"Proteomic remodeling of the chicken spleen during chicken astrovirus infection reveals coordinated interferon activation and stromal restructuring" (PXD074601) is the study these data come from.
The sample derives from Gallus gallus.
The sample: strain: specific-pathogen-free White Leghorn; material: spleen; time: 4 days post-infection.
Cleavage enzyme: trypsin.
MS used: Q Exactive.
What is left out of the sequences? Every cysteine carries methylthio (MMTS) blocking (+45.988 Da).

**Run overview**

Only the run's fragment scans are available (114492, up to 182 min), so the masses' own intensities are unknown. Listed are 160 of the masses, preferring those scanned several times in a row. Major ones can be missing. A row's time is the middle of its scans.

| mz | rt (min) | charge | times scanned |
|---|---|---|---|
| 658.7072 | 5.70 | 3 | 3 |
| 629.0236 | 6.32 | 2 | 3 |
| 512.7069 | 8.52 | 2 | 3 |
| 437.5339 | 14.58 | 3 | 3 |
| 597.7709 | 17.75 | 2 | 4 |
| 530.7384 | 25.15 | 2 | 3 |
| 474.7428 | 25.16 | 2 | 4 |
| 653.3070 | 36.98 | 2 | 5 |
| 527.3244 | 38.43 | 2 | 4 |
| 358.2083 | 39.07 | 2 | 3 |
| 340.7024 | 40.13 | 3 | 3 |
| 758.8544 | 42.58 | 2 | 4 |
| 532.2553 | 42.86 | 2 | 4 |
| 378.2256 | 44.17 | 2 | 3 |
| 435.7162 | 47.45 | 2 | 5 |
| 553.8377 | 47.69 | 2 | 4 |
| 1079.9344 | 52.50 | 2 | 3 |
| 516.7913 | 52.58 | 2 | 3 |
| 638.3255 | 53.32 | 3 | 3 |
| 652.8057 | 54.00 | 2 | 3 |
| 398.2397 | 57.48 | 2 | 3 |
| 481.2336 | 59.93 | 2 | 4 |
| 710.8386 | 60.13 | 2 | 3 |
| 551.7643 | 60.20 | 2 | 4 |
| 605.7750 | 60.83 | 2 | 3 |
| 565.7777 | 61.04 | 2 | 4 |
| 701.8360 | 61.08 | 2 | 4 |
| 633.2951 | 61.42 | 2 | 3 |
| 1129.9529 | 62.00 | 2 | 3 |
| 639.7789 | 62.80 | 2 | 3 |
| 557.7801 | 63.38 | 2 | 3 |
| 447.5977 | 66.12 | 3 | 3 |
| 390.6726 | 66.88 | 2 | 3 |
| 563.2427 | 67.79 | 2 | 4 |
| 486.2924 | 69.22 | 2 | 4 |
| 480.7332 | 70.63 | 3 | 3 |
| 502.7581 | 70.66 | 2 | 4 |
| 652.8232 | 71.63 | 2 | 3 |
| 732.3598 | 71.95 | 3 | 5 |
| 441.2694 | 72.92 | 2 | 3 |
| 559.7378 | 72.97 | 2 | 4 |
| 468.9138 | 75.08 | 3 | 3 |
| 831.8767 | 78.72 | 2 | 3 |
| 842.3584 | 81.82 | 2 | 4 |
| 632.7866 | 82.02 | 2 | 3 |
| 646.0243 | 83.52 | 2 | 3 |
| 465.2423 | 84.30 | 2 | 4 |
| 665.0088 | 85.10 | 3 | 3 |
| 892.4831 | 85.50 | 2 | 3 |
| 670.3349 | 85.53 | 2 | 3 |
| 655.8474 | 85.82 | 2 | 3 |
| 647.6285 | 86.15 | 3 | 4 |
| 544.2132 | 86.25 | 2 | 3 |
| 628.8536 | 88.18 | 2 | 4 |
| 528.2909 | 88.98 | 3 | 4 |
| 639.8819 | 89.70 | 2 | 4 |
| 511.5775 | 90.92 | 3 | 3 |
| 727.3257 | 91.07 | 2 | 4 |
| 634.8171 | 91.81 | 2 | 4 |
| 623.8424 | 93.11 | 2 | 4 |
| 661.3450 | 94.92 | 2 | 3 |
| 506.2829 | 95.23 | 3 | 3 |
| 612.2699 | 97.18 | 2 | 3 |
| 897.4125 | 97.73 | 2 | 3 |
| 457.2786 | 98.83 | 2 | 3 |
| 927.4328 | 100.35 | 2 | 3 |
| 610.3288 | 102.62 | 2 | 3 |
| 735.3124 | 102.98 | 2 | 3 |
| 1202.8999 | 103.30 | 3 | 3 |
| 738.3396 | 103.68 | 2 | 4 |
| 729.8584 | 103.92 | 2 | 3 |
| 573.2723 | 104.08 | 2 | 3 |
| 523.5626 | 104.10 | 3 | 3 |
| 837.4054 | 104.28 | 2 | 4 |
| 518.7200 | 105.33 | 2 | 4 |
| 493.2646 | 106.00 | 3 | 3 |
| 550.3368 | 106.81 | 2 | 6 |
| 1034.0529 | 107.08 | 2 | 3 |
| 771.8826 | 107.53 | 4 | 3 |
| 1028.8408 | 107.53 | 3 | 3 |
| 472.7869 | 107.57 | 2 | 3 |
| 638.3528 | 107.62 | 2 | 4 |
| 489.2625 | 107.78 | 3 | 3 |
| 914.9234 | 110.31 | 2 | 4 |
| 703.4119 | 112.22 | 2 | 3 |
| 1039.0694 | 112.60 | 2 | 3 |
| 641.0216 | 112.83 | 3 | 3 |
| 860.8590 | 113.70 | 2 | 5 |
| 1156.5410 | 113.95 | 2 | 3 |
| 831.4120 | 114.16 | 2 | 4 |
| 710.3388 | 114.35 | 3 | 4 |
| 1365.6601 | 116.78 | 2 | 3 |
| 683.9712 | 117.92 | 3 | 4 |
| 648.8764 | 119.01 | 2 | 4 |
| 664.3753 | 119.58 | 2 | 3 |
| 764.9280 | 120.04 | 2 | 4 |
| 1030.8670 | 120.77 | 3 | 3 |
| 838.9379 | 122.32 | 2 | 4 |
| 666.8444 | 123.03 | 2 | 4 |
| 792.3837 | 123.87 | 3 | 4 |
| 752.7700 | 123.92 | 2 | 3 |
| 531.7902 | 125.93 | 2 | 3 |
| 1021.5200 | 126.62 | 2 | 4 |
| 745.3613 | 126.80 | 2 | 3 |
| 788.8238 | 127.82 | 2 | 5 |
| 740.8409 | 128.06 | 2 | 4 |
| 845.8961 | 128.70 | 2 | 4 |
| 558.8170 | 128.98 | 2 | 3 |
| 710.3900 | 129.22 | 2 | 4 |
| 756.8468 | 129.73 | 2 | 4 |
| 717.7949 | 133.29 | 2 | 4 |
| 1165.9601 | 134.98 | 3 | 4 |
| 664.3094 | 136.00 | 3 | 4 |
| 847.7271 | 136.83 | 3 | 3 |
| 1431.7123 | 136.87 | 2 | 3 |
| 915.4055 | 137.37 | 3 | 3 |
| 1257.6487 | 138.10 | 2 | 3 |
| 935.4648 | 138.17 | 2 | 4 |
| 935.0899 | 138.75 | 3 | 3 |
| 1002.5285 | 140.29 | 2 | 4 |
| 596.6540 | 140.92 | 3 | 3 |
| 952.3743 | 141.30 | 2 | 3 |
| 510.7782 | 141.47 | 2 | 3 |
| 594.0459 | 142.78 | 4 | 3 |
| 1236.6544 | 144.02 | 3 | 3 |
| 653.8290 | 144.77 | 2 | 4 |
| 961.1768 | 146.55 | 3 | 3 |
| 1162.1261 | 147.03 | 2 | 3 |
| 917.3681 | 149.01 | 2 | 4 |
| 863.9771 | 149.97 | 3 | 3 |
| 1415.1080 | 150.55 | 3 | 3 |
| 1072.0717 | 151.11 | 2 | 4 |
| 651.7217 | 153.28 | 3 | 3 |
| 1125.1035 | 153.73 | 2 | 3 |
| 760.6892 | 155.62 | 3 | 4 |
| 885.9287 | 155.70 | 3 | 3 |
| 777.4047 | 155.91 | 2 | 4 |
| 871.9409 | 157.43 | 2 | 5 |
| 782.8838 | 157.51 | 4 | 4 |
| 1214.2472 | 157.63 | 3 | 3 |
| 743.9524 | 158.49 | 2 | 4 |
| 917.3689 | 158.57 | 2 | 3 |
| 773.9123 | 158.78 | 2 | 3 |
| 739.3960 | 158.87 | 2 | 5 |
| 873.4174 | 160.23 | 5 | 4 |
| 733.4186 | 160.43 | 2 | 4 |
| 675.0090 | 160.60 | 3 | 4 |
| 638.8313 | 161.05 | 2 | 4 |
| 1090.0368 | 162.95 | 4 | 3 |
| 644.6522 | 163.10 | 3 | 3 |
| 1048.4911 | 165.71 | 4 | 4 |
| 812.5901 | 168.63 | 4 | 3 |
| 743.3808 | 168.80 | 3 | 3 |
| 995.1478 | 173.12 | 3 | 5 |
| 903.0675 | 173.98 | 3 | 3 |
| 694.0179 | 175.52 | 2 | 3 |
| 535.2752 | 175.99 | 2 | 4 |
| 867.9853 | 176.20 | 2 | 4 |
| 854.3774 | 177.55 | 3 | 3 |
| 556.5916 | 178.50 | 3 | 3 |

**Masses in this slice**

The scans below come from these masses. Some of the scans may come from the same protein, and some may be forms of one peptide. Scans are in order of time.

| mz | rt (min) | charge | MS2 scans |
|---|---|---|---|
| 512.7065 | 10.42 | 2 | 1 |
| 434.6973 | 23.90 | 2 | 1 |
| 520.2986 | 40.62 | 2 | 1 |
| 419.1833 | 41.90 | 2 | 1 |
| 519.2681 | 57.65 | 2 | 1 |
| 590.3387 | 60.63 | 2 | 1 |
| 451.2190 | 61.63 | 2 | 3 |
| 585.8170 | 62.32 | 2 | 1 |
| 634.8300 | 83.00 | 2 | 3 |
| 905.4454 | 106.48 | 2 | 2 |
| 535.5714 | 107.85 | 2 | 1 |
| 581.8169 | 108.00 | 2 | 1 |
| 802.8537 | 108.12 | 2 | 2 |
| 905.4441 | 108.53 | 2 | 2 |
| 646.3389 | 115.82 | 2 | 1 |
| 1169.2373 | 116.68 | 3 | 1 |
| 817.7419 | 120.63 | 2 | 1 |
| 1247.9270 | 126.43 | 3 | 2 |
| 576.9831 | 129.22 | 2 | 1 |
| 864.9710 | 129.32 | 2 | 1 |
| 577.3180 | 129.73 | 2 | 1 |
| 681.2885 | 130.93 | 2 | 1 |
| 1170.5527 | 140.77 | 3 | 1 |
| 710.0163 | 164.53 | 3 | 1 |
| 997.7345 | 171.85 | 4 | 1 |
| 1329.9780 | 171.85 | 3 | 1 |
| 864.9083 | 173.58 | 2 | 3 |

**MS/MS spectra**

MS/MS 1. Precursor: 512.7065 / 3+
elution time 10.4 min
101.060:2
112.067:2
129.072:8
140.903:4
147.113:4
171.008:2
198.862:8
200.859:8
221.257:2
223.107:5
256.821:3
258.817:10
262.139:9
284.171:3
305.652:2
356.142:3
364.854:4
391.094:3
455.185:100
Best hit: no reliable match

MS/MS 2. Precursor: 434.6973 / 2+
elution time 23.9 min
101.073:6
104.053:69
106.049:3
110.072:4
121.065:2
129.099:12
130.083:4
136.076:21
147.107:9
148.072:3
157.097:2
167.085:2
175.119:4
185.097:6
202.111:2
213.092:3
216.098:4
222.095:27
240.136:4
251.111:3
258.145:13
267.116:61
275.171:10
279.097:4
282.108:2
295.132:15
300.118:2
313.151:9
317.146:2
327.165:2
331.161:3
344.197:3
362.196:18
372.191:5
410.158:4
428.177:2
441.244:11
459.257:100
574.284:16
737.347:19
Best hit: MYDPSQK (98%)
Interpreted peaks:
mz,ion
104.05,imm. M
136.08,imm. Y
216.10,int SQ
258.15,y2-NH3
267.12,a2
275.17,y2
279.10,int YD
282.11,int DPS-H2O
300.12,int DPS
313.15,int PSQ
344.20,y3-H2O
428.18,int DPSQ
441.24,y4-H2O
459.26,y4
574.28,y5
737.35,y6

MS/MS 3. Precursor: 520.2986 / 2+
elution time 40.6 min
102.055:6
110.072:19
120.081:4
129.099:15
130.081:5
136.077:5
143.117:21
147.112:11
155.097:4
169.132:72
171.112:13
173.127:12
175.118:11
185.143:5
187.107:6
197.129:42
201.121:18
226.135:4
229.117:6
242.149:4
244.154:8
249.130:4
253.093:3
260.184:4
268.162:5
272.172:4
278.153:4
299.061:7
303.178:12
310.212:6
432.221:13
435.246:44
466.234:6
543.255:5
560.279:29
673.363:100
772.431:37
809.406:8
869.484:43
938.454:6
Best hit: VAPVLQEGAR (99%)
Interpreted peaks:
mz,ion
102.06,imm. E
143.12,a2
169.13,int PV-CO
171.11,b2
175.12,y1
197.13,int PV
242.15,int LQ
268.16,b3
303.18,y3
310.21,int PVL
432.22,y4
435.25,y8 2+
543.26,y5-NH3
560.28,y5
673.36,y6
772.43,y7
869.48,y8

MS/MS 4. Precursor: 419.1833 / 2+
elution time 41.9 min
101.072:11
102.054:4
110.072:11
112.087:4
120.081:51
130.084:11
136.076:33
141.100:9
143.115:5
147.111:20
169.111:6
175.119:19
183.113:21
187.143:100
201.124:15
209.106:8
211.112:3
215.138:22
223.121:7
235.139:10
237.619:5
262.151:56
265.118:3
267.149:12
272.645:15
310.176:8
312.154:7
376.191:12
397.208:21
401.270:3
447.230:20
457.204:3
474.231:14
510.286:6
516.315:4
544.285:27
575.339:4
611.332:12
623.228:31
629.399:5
Best hit: TLCPDSR (95%)
Interpreted peaks:
mz,ion
112.09,imm. R-NH3
175.12,y1
187.14,a2
215.14,b2
237.62,y4 2+
262.15,y2
457.20,y4-NH3
474.23,y4
623.23,y5

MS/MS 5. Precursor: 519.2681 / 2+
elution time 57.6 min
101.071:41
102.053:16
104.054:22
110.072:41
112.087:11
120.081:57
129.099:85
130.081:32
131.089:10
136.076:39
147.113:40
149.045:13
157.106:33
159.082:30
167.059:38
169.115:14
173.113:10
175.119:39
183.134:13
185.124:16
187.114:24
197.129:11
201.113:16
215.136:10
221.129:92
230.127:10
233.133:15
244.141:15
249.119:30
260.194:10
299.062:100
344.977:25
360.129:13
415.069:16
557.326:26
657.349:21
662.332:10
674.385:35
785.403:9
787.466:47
Best hit: unidentified

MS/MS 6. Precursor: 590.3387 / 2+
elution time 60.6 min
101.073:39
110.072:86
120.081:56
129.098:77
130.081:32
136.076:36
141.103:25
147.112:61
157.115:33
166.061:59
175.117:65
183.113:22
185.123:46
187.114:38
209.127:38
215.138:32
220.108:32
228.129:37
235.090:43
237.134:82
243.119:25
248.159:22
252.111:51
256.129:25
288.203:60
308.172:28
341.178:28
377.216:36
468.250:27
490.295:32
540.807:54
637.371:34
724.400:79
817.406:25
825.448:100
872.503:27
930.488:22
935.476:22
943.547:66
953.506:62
Best hit: VHALEEQLLK (90%)
Interpreted peaks:
mz,ion
110.07,imm. H
147.11,y1
237.13,b2
308.17,b3
540.81,y9 2+
872.50,y7
943.55,y8

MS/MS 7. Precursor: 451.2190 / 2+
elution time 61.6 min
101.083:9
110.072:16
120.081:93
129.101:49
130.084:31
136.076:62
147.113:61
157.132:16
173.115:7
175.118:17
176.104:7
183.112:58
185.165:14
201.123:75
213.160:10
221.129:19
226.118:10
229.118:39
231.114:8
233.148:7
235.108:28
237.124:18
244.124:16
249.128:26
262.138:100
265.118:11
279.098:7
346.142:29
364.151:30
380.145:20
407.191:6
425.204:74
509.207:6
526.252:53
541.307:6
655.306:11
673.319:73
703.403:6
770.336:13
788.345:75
Best hit: LDFTYDK (98%)
Interpreted peaks:
mz,ion
120.08,imm. F
129.10,y1-H2O
130.08,y1-NH3
136.08,imm. Y
147.11,y1
201.12,a2
229.12,b2
237.12,int TY-CO
262.14,y2
265.12,int TY
279.10,int YD
346.14,int DFT-H2O
364.15,int DFT
380.15,int TYD
407.19,y3-H2O
425.20,y3
526.25,y4
655.31,y5-H2O
673.32,y5
770.34,y6-H2O
788.35,y6

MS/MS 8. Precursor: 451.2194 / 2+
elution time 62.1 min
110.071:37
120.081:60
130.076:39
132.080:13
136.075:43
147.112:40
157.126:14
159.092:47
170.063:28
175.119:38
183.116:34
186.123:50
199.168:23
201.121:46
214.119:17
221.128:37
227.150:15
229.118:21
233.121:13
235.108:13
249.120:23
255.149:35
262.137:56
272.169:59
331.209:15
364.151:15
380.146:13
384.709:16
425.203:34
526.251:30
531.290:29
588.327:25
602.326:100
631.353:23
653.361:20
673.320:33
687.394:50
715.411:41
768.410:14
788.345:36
Same precursor as scan 7. The peaks in common include that scan's b2, y1, y2, y3, y4, y5 and y6.
Best hit: LDFTYDK (95%)
Interpreted peaks:
mz,ion
120.08,imm. F
136.08,imm. Y
147.11,y1
201.12,a2
229.12,b2
262.14,y2
364.15,int DFT
380.15,int TYD
425.20,y3
526.25,y4
673.32,y5
788.35,y6

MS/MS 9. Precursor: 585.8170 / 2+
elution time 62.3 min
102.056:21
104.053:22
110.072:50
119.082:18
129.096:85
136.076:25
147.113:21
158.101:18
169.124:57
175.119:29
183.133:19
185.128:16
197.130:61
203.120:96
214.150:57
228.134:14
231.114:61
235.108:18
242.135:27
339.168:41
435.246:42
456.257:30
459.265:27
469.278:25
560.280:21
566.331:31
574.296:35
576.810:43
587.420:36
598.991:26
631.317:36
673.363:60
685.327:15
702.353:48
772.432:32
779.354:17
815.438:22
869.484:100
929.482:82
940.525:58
Against scan 3, the neutral mass is about 131.04 Da heavier. Recurring here: that scan's y1, y5, y6, y7, y8 and y8 2+.
Best hit: MVAPVLQEGAR (99%)
Interpreted peaks:
mz,ion
102.06,imm. E
104.05,imm. M
175.12,y1
203.12,a2
231.11,b2
435.25,y8 2+
560.28,y5
576.81,parent-H2O 2+
673.36,y6
772.43,y7
869.48,y8
940.53,y9

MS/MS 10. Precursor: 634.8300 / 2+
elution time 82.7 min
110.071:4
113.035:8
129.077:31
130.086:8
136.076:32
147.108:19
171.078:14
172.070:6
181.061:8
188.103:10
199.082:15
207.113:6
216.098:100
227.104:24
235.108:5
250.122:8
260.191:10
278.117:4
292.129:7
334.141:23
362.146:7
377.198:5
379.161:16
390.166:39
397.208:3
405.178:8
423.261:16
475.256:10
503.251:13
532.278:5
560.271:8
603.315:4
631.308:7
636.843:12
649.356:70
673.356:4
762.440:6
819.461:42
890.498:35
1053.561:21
Best hit: TNYAGLPEYIK (99%)
Interpreted peaks:
mz,ion
130.09,y1-NH3
136.08,imm. Y
188.10,a2
207.11,int YA-CO
216.10,b2
227.10,int PE
235.11,int YA
292.13,int YAG
379.16,b3
390.17,int PEY
397.21,int GLPE
423.26,y3
503.25,int LPEY
649.36,y5
762.44,y6
819.46,y7
890.50,y8
1053.56,y9

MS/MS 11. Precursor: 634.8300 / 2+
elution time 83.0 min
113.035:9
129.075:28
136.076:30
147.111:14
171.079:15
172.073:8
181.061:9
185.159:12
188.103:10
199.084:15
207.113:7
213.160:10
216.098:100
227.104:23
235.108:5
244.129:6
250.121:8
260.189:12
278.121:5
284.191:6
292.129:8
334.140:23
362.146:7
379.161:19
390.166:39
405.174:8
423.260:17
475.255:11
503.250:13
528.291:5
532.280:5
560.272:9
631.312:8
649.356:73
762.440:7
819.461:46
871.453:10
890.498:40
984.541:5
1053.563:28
The same precursor as scan 10 and at about the same time. The peaks in common include that scan's b2, b3, y3, y5, y6, y7, y8 and y9.
Best hit: TNYAGLPEYIK (99%)
Interpreted peaks:
mz,ion
136.08,imm. Y
147.11,y1
188.10,a2
207.11,int YA-CO
216.10,b2
227.10,int PE
235.11,int YA
292.13,int YAG
379.16,b3
390.17,int PEY
423.26,y3
503.25,int LPEY
649.36,y5
762.44,y6
819.46,y7
890.50,y8
1053.56,y9

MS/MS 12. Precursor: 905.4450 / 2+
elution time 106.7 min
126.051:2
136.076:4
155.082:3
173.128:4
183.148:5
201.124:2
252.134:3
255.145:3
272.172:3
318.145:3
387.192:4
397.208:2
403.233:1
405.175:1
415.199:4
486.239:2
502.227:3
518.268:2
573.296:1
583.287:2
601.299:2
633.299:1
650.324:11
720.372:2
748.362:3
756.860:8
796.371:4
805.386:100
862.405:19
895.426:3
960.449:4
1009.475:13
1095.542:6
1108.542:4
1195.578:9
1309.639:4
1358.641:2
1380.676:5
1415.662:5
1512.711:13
Best hit: SLPPGYSVFPDYTNPR (99%)
Interpreted peaks:
mz,ion
136.08,imm. Y
155.08,int PG
173.13,a2
201.12,b2
252.13,int PPG
255.15,y2-NH3
272.17,y2
318.15,int PGY
405.18,int PGYS
415.20,int PPGY
502.23,int PPGYS
601.30,int PPGYSV
633.30,y5-NH3
650.32,y5
756.86,y13 2+
805.39,y14 2+
862.41,y7
1009.48,y8
1108.54,y9
1195.58,y10
1358.64,y11
1415.66,y12
1512.71,y13

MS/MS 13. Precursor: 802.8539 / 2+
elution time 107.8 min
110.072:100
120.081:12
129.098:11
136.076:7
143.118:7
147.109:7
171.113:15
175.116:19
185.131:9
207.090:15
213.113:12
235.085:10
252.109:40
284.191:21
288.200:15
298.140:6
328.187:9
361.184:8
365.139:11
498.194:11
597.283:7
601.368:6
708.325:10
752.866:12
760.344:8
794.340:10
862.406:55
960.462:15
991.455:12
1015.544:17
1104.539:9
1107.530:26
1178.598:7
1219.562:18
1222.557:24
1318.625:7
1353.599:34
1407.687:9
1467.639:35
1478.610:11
Best hit: HNMDFVTYGMFSR (99%)
Interpreted peaks:
mz,ion
110.07,imm. H
120.08,imm. F
136.08,imm. Y
175.12,y1
235.09,b2-NH3
252.11,b2
365.14,b3-H2O
597.28,y5
760.34,y6
794.34,parent-NH3 2+
960.46,y8
1107.53,y9
1222.56,y10
1353.60,y11
1467.64,y12
Probable co-eluting peptide: AVLVDLEPGTMDSVR/2 at m/z 801.41, with b2 171.11, y8 862.41, y9 991.46, y10 1104.54, y11 1219.56, y12 1318.63

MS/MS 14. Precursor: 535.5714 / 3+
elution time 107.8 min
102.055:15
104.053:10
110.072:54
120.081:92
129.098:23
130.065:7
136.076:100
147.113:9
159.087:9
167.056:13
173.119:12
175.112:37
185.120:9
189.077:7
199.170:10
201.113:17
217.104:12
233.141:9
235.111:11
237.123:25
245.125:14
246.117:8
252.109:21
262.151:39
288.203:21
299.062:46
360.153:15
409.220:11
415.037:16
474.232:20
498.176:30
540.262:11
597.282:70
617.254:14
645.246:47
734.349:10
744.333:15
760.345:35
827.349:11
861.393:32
The same neutral mass as scan 13, at another charge and at about the same time. The peaks in common include scan 13's b2, y5 and y6.
Best hit: HNMDFVTYGMFSR (99%)
Interpreted peaks:
mz,ion
104.05,imm. M
110.07,imm. H
120.08,imm. F
136.08,imm. Y
245.13,y2-NH3
252.11,b2
262.15,y2
409.22,y3
498.18,b4
540.26,y4
597.28,y5
617.25,a5
645.25,b5
760.35,y6
827.35,b7-H2O
861.39,y7

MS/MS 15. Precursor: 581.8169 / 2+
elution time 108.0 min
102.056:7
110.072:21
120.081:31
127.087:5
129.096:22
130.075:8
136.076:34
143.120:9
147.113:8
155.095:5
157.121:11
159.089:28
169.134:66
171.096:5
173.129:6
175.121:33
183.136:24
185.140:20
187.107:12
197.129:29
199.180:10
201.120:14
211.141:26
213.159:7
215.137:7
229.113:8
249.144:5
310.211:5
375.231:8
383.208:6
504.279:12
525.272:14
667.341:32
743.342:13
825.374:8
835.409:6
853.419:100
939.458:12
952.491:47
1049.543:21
Best hit: IPVWYESLR (99%)
Interpreted peaks:
mz,ion
102.06,imm. E
136.08,imm. Y
159.09,imm. W
169.13,int PV-CO
175.12,y1
197.13,int PV
211.14,b2
310.21,b3
375.23,y3
383.21,int PVW
504.28,y4
525.27,y8 2+
667.34,y5
835.41,y6-H2O
853.42,y6
952.49,y7
1049.54,y8

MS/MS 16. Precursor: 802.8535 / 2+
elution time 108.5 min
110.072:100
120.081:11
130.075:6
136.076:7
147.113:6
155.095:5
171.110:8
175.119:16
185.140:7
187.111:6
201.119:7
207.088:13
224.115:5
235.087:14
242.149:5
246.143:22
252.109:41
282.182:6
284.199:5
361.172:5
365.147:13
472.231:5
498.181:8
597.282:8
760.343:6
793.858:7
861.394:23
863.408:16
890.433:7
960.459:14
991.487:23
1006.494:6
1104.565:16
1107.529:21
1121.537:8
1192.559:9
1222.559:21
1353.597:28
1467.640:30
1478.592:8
The same neutral mass as scan 14, in a different charge state. The peaks in common include scan 14's b2, b4, y5, y6 and y7.
Best hit: HNMDFVTYGMFSR (99%)
Interpreted peaks:
mz,ion
110.07,imm. H
120.08,imm. F
136.08,imm. Y
175.12,y1
224.12,a2
252.11,b2
498.18,b4
597.28,y5
760.34,y6
861.39,y7
960.46,y8
1107.53,y9
1222.56,y10
1353.60,y11
1467.64,y12

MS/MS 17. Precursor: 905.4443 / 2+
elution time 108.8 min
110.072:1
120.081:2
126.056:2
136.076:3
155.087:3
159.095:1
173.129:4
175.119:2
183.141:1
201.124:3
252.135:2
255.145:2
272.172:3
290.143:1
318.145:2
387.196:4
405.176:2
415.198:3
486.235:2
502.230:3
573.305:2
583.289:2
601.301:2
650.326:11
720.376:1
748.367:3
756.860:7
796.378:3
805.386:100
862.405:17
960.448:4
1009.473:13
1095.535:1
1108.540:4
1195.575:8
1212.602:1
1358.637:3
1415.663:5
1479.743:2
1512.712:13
Same precursor as scan 12, but 2 min later. Shared peaks include that scan's y8, y9, y10, y11, y12, y13, y13 2+ and y14 2+.
Best hit: SLPPGYSVFPDYTNPR (99%)
Interpreted peaks:
mz,ion
120.08,imm. F
136.08,imm. Y
173.13,a2
175.12,y1
201.12,b2
252.14,int PPG
255.15,y2-NH3
272.17,y2
318.15,int PGY
405.18,int PGYS
415.20,int PPGY
502.23,int PPGYS
601.30,int PPGYSV
650.33,y5
756.86,y13 2+
796.38,y14-H2O 2+
805.39,y14 2+
862.41,y7
1009.47,y8
1108.54,y9
1195.58,y10
1358.64,y11
1415.66,y12
1512.71,y13

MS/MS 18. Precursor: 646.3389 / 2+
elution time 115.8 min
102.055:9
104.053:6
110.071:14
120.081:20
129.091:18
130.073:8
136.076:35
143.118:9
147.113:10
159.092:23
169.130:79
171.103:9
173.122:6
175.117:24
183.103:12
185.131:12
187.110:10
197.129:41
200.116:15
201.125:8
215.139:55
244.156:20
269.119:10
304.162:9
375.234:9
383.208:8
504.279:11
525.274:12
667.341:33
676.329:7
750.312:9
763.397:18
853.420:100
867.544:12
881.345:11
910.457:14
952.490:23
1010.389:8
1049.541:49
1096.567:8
Against scan 15, the neutral mass is about 129.04 Da heavier. The peaks in common include scan 15's y1, y3, y4, y5, y6, y7, y8 and y8 2+.
Best hit: EIPVWYESLR (99%)
Interpreted peaks:
mz,ion
102.06,a1
136.08,imm. Y
159.09,imm. W
175.12,y1
197.13,int PV
201.13,int SL
215.14,a2
375.23,y3
383.21,int PVW
504.28,y4
525.27,y8 2+
667.34,y5
853.42,y6
952.49,y7
1049.54,y8

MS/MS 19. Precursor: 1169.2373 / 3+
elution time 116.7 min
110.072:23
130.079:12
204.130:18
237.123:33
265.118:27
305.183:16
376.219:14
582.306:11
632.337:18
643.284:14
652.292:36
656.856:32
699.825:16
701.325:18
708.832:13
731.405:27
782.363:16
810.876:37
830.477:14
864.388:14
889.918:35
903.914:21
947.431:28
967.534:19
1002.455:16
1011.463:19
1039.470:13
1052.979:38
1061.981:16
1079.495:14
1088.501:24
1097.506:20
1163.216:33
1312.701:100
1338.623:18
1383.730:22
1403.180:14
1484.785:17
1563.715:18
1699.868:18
Best hit: TYLGEHYNTHSLFGWSQTAPTFHVVQQATGK (99%)
Interpreted peaks:
mz,ion
110.07,imm. H
204.13,y2
237.12,a2
265.12,b2
305.18,y3
376.22,y4
582.31,int PTFHV
632.34,y6
643.28,b11-H2O 2+
652.29,b11 2+
656.86,y12 2+
699.83,b12-H2O 2+
701.33,b6
708.83,b12 2+
731.41,y7
782.36,b13 2+
810.88,b14 2+
830.48,y8
864.39,b7
903.91,b15 2+
947.43,b16 2+
967.53,y9
1002.46,b17-H2O 2+
1011.46,b17 2+
1052.98,b18-H2O 2+
1061.98,b18 2+
1079.50,b9
1088.50,b19-H2O 2+
1097.51,b19 2+
1163.22,parent-H2O 3+
1312.70,y12
1338.62,b23 2+
1383.73,y13
1403.18,y25 2+
1484.79,y14
1563.72,b13
1699.87,y16

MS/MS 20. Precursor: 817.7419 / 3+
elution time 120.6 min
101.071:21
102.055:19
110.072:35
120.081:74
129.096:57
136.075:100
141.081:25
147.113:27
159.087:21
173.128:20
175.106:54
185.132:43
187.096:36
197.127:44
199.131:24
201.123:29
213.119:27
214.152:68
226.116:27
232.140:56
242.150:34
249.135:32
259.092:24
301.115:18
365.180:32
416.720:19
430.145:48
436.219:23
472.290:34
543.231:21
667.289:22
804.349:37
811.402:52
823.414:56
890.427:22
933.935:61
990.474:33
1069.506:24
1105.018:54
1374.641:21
Best hit: QLASALSYLEDKDLVHGNVCTK via the M+1 peak (90%)
Interpreted peaks:
mz,ion
101.07,a1
102.06,imm. E
110.07,imm. H
136.08,imm. Y
147.11,y1
173.13,int LS-CO
201.12,int LS
214.15,a2
242.15,b2
667.29,y6
804.35,y7
811.40,parent-H2O 3+
890.43,y15 2+
933.94,y16 2+
990.47,y17 2+
1069.51,y19 2+
1105.02,y20 2+
1374.64,y12

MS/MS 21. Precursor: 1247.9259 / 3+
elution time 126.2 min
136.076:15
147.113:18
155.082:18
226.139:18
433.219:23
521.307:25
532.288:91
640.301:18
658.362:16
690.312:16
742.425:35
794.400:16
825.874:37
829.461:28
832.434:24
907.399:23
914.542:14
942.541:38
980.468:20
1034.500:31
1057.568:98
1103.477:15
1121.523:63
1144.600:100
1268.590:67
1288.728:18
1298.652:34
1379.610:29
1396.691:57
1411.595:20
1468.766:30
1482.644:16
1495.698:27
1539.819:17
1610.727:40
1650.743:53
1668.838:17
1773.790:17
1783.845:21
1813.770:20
Best hit: no reliable match

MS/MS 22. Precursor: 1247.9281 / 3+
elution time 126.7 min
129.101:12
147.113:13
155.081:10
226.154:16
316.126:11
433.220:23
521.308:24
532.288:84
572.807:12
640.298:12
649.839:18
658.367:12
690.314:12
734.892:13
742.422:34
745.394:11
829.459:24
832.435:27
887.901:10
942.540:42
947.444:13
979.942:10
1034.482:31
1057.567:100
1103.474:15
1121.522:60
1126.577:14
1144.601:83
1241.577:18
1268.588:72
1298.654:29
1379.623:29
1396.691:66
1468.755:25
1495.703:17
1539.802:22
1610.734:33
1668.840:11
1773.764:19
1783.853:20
Best hit: no peptide assigned

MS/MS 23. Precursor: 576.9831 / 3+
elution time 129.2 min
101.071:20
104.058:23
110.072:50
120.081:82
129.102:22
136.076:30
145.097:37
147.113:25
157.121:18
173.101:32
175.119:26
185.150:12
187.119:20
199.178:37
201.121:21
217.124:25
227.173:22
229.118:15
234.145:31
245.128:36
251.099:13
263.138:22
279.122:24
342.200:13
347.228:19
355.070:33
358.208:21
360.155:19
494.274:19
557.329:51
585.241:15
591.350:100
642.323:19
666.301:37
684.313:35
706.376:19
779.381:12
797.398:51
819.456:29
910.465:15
Best hit: TAGMHSVIILDPFISK (99%)
Interpreted peaks:
mz,ion
110.07,imm. H
120.08,imm. F
129.10,y1-H2O
145.10,a2
147.11,y1
229.12,int LD
234.15,y2
245.13,int PF
342.20,int ILD
347.23,y3
360.16,int DPF
585.24,b6
591.35,y5
666.30,b7-H2O
684.31,b7
706.38,y6
779.38,b8-H2O
797.40,b8
819.46,y7

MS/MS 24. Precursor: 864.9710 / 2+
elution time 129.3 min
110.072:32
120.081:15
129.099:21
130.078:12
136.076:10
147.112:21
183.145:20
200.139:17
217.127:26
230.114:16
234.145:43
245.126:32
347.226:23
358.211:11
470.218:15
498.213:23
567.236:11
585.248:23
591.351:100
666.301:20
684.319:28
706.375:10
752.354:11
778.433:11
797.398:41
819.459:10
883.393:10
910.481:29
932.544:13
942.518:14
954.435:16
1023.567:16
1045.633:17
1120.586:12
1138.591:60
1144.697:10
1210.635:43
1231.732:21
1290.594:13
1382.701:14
Same neutral mass as scan 23, in a different charge state and at about the same time. The peaks in common include that scan's b7, b8, y1, y2, y3, y5, y6 and y7.
Best hit: TAGMHSVIILDPFISK (99%)
Interpreted peaks:
mz,ion
110.07,imm. H
120.08,imm. F
147.11,y1
230.11,b3
234.15,y2
347.23,y3
358.21,int PFI
470.22,a5
498.21,b5
567.24,b6-H2O
585.25,b6
591.35,y5
666.30,b7-H2O
684.32,b7
706.38,y6
797.40,b8
819.46,y7
910.48,b9
932.54,y8
1023.57,b10
1045.63,y9
1120.59,b11-H2O
1138.59,b11
1144.70,y10
1231.73,y11
1382.70,b13
Probable co-eluting peptide: HGLEVSEMAVSELPGNPNAVWTVR/3 at m/z 864.76, with b7 752.35, b8 883.39, y8 942.52, b9 954.44, y11 1210.64

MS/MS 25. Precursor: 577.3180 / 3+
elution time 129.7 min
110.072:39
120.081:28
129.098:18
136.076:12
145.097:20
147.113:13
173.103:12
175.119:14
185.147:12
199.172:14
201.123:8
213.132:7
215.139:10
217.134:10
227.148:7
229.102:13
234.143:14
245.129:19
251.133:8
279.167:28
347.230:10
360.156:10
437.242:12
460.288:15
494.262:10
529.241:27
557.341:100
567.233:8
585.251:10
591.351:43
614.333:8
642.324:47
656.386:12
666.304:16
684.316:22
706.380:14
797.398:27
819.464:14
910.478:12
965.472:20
Best hit: TAGMHSVIILDPFISK via the M+1 peak (99%)
Interpreted peaks:
mz,ion
110.07,imm. H
120.08,imm. F
145.10,a2
147.11,y1
234.14,y2
347.23,y3
360.16,int DPF
567.23,b6-H2O
585.25,b6
591.35,y5
666.30,b7-H2O
684.32,b7
706.38,y6
797.40,b8
819.46,y7
910.48,b9

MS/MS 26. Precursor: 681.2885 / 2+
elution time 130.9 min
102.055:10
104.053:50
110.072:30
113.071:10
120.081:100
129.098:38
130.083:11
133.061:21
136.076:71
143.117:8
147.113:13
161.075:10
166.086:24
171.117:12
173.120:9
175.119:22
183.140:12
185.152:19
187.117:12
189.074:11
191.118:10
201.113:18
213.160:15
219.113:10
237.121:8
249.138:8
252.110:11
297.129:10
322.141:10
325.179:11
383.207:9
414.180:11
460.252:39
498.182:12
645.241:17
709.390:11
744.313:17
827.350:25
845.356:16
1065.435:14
Relative to scan 14, this peptide measures about 243.13 Da lighter. The peaks in common include scan 14's b2, b4 and b5. Moved by the same mass: scan 14's y3 to 166.09 (y1 here), y4 to 297.13 (y2 here).
Best hit: HNMDFVTYGMF (99%)
Interpreted peaks:
mz,ion
104.05,imm. M
110.07,imm. H
120.08,imm. F
136.08,imm. Y
166.09,y1
252.11,b2
297.13,y2
322.14,int TYG
414.18,b7-H2O 2+
498.18,b4
645.24,b5
744.31,b6
827.35,b7-H2O
845.36,b7
1065.44,b9

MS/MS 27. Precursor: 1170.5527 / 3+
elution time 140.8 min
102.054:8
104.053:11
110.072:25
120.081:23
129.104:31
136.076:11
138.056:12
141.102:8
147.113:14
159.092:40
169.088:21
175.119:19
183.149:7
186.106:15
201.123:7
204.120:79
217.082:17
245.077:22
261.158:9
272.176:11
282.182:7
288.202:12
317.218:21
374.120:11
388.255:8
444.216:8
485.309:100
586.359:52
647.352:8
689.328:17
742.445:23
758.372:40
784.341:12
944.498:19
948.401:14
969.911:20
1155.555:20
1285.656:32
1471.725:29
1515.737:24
Best hit: DEEPGTYRPYDLGQEMGVWINNSDGVTPAIGK via the M+1 peak (90%)
Interpreted peaks:
mz,ion
102.05,imm. E
104.05,imm. M
136.08,imm. Y
147.11,y1
159.09,imm. W
201.12,int VT
217.08,a2
245.08,b2
282.18,int PAI
317.22,y3
374.12,b3
388.26,y4
485.31,y5
586.36,y6
742.45,y8
944.50,y10
948.40,b8
969.91,b17 2+
1155.56,y12-NH3
1285.66,y13

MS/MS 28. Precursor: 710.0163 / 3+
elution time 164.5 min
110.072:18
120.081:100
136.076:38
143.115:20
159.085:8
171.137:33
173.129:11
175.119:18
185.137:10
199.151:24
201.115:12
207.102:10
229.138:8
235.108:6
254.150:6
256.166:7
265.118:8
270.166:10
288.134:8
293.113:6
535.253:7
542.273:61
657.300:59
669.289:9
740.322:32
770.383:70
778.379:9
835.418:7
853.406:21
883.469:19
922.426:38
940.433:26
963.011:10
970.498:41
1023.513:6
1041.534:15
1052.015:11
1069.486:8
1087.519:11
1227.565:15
Best hit: LSSHDEALSFASLIDGYFR (99%)
Interpreted peaks:
mz,ion
110.07,imm. H
120.08,imm. F
136.08,imm. Y
173.13,a2
175.12,y1
235.11,int SF
535.25,b10-H2O 2+
542.27,y4
657.30,y5
669.29,b6
740.32,b7
770.38,y6
853.41,b8
883.47,y7
922.43,b9-H2O
940.43,b9
970.50,y8
1041.53,y9
1069.49,b10-H2O
1227.57,b12-H2O

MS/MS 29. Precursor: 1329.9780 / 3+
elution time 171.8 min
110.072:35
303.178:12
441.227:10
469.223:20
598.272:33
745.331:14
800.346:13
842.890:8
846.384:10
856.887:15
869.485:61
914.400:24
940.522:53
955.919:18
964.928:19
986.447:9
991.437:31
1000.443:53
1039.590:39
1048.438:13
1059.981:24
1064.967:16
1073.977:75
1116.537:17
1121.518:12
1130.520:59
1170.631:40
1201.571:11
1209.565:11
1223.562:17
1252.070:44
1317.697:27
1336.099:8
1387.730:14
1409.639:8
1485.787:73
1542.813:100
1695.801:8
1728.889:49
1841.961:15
Best hit: SLMHEFTSDQQTHGIDTAFLWGPAFMVAPVLQEGAR (99%)
Interpreted peaks:
mz,ion
110.07,imm. H
303.18,y3
441.23,a4
469.22,b4
745.33,b6
800.35,b14 2+
846.38,b7
856.89,b15 2+
869.49,y8
914.40,b16 2+
940.52,y9
955.92,b17-H2O 2+
964.93,b17 2+
991.44,b18-H2O 2+
1000.44,b18 2+
1039.59,y10
1048.44,b9
1064.97,b19-H2O 2+
1073.98,b19 2+
1121.52,b20-H2O 2+
1130.52,b20 2+
1170.63,y11
1223.56,b21 2+
1252.07,b22 2+
1317.70,y12
1409.64,b25 2+
1485.79,y14
1542.81,y15
1728.89,y16
1841.96,y17

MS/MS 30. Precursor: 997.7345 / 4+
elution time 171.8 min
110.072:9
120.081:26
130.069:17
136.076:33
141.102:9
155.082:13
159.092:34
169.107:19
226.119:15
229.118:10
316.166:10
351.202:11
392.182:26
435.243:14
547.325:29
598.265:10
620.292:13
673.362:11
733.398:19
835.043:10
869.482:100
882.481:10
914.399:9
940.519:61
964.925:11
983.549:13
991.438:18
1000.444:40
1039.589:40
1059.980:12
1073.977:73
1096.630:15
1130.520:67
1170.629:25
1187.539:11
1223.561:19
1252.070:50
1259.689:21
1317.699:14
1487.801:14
Same neutral mass as scan 29, in a different charge state and at about the same time. Shared peaks include scan 29's b20 2+, b21 2+, b22 2+, y8, y9, y10, y11 and y12.
Best hit: SLMHEFTSDQQTHGIDTAFLWGPAFMVAPVLQEGAR (90%)
Interpreted peaks:
mz,ion
110.07,imm. H
120.08,imm. F
155.08,int GP
159.09,imm. W
226.12,int GPA
229.12,int ID
316.17,int PAF
435.24,y8 2+
598.27,b5
673.36,y6
835.04,b22 3+
869.48,y8
914.40,b16 2+
940.52,y9
964.93,b17 2+
991.44,b18-H2O 2+
1000.44,b18 2+
1039.59,y10
1073.98,b19 2+
1130.52,b20 2+
1170.63,y11
1223.56,b21 2+
1252.07,b22 2+
1317.70,y12

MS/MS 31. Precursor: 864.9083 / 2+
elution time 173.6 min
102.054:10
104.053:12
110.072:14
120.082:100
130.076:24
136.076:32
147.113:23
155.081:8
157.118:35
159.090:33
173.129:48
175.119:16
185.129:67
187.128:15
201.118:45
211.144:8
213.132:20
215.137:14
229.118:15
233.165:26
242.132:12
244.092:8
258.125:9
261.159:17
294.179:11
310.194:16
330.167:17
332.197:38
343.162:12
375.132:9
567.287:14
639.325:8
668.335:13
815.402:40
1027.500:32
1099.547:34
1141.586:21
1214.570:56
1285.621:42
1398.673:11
Best hit: TVEWWTQLCLEFK (30%)
Interpreted peaks:
mz,ion
102.05,imm. E
120.08,imm. F
147.11,y1
159.09,imm. W
173.13,a2
294.18,y2
330.17,b3
1027.50,y8
Probable co-eluting peptide: AIFLADGNIFTTGFSR/2 at m/z 865.45, with y1 175.12, b2 185.13, b3 332.20, y5 567.29, y6 668.34, y7 815.40, y10 1099.55, y12 1285.62

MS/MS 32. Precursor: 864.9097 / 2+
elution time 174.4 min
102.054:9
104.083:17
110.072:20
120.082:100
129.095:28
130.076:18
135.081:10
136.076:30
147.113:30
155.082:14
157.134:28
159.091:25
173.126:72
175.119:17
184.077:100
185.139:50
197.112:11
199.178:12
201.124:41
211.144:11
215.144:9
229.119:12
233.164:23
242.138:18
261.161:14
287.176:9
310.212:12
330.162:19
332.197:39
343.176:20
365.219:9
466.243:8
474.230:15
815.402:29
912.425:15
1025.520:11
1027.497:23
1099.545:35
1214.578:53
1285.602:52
Best hit: TVEWWTQLCLEFK (35%)
Interpreted peaks:
mz,ion
102.05,imm. E
120.08,imm. F
147.11,y1
159.09,imm. W
173.13,a2
201.12,b2
330.16,b3
1027.50,y8
Probable co-eluting peptide: AIFLADGNIFTTGFSR/2 at m/z 865.45, with y1 175.12, b3 332.20, y4 466.24, y7 815.40, y11 1214.58

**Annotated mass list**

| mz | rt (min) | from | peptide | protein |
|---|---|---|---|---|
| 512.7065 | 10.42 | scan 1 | unknown | - |
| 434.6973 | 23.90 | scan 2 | MYDPSQK | SIIL |
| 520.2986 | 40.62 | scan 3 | VAPVLQEGAR | a variant or close relative of SIIL |
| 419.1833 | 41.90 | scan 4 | TLCPDSR | SIIL |
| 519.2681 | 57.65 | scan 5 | unknown | - |
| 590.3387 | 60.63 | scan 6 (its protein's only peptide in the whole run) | VHALEEQLLK | FUT8 (rests on one peptide) |
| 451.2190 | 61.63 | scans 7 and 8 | LDFTYDK | SIIL |
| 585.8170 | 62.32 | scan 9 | MVAPVLQEGAR | a variant or close relative of SIIL |
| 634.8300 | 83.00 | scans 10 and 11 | TNYAGLPEYIK | SIIL |
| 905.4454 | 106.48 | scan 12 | SLPPGYSVFPDYTNPR | SIIL |
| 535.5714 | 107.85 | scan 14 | HNMDFVTYGMFSR | SIIL |
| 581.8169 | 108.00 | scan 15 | IPVWYESLR | TSPO |
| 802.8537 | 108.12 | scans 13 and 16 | HNMDFVTYGMFSR | SIIL |
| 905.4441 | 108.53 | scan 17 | SLPPGYSVFPDYTNPR | SIIL |
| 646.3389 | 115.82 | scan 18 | EIPVWYESLR | TSPO |
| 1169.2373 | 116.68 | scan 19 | TYLGEHYNTHSLFGWSQTAPTFHVVQQATGK | SIIL |
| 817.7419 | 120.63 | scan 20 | QLASALSYLEDKDLVHGNVCTK via the M+1 peak | JAK1 |
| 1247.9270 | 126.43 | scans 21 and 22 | unknown | - |
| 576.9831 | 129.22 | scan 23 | TAGMHSVIILDPFISK | SIIL |
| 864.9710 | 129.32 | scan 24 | TAGMHSVIILDPFISK | SIIL |
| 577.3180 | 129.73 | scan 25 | TAGMHSVIILDPFISK via the M+1 peak | SIIL |
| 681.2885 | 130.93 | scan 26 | HNMDFVTYGMF | SIIL |
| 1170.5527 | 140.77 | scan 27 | DEEPGTYRPYDLGQEMGVWINNSDGVTPAIGK via the M+1 peak | SIIL |
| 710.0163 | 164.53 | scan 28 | LSSHDEALSFASLIDGYFR | JAK1 |
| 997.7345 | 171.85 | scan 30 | SLMHEFTSDQQTHGIDTAFLWGPAFMVAPVLQEGAR | a variant or close relative of SIIL |
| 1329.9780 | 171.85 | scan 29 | SLMHEFTSDQQTHGIDTAFLWGPAFMVAPVLQEGAR | a variant or close relative of SIIL |
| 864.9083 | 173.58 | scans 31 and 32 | TVEWWTQLCLEFK (only a guess) | SIIL, if the peptide is right |

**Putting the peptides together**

- Scans 2, 3, 4, 7, 8, 9, 10, 11, 12, 13, 14, 16, 17, 19, 23, 24, 25, 26, 27, 29 and 30: 13 peptides of Uncharacterized protein (SIIL, A0A8V0Y3X9) or of its close relatives. Scans 31 and 32 may belong here too.
- Scans 15 and 18: 2 peptides of Translocator protein (TSPO, A0A8V0YBR3). These scans cover residues 271-280 of its 406 residues.
- Scans 20 and 28: 2 peptides of Tyrosine-protein kinase (JAK1, A0A8V0ZSN8). These scans cover residues 390-408 and 691-712 of its 1163 residues.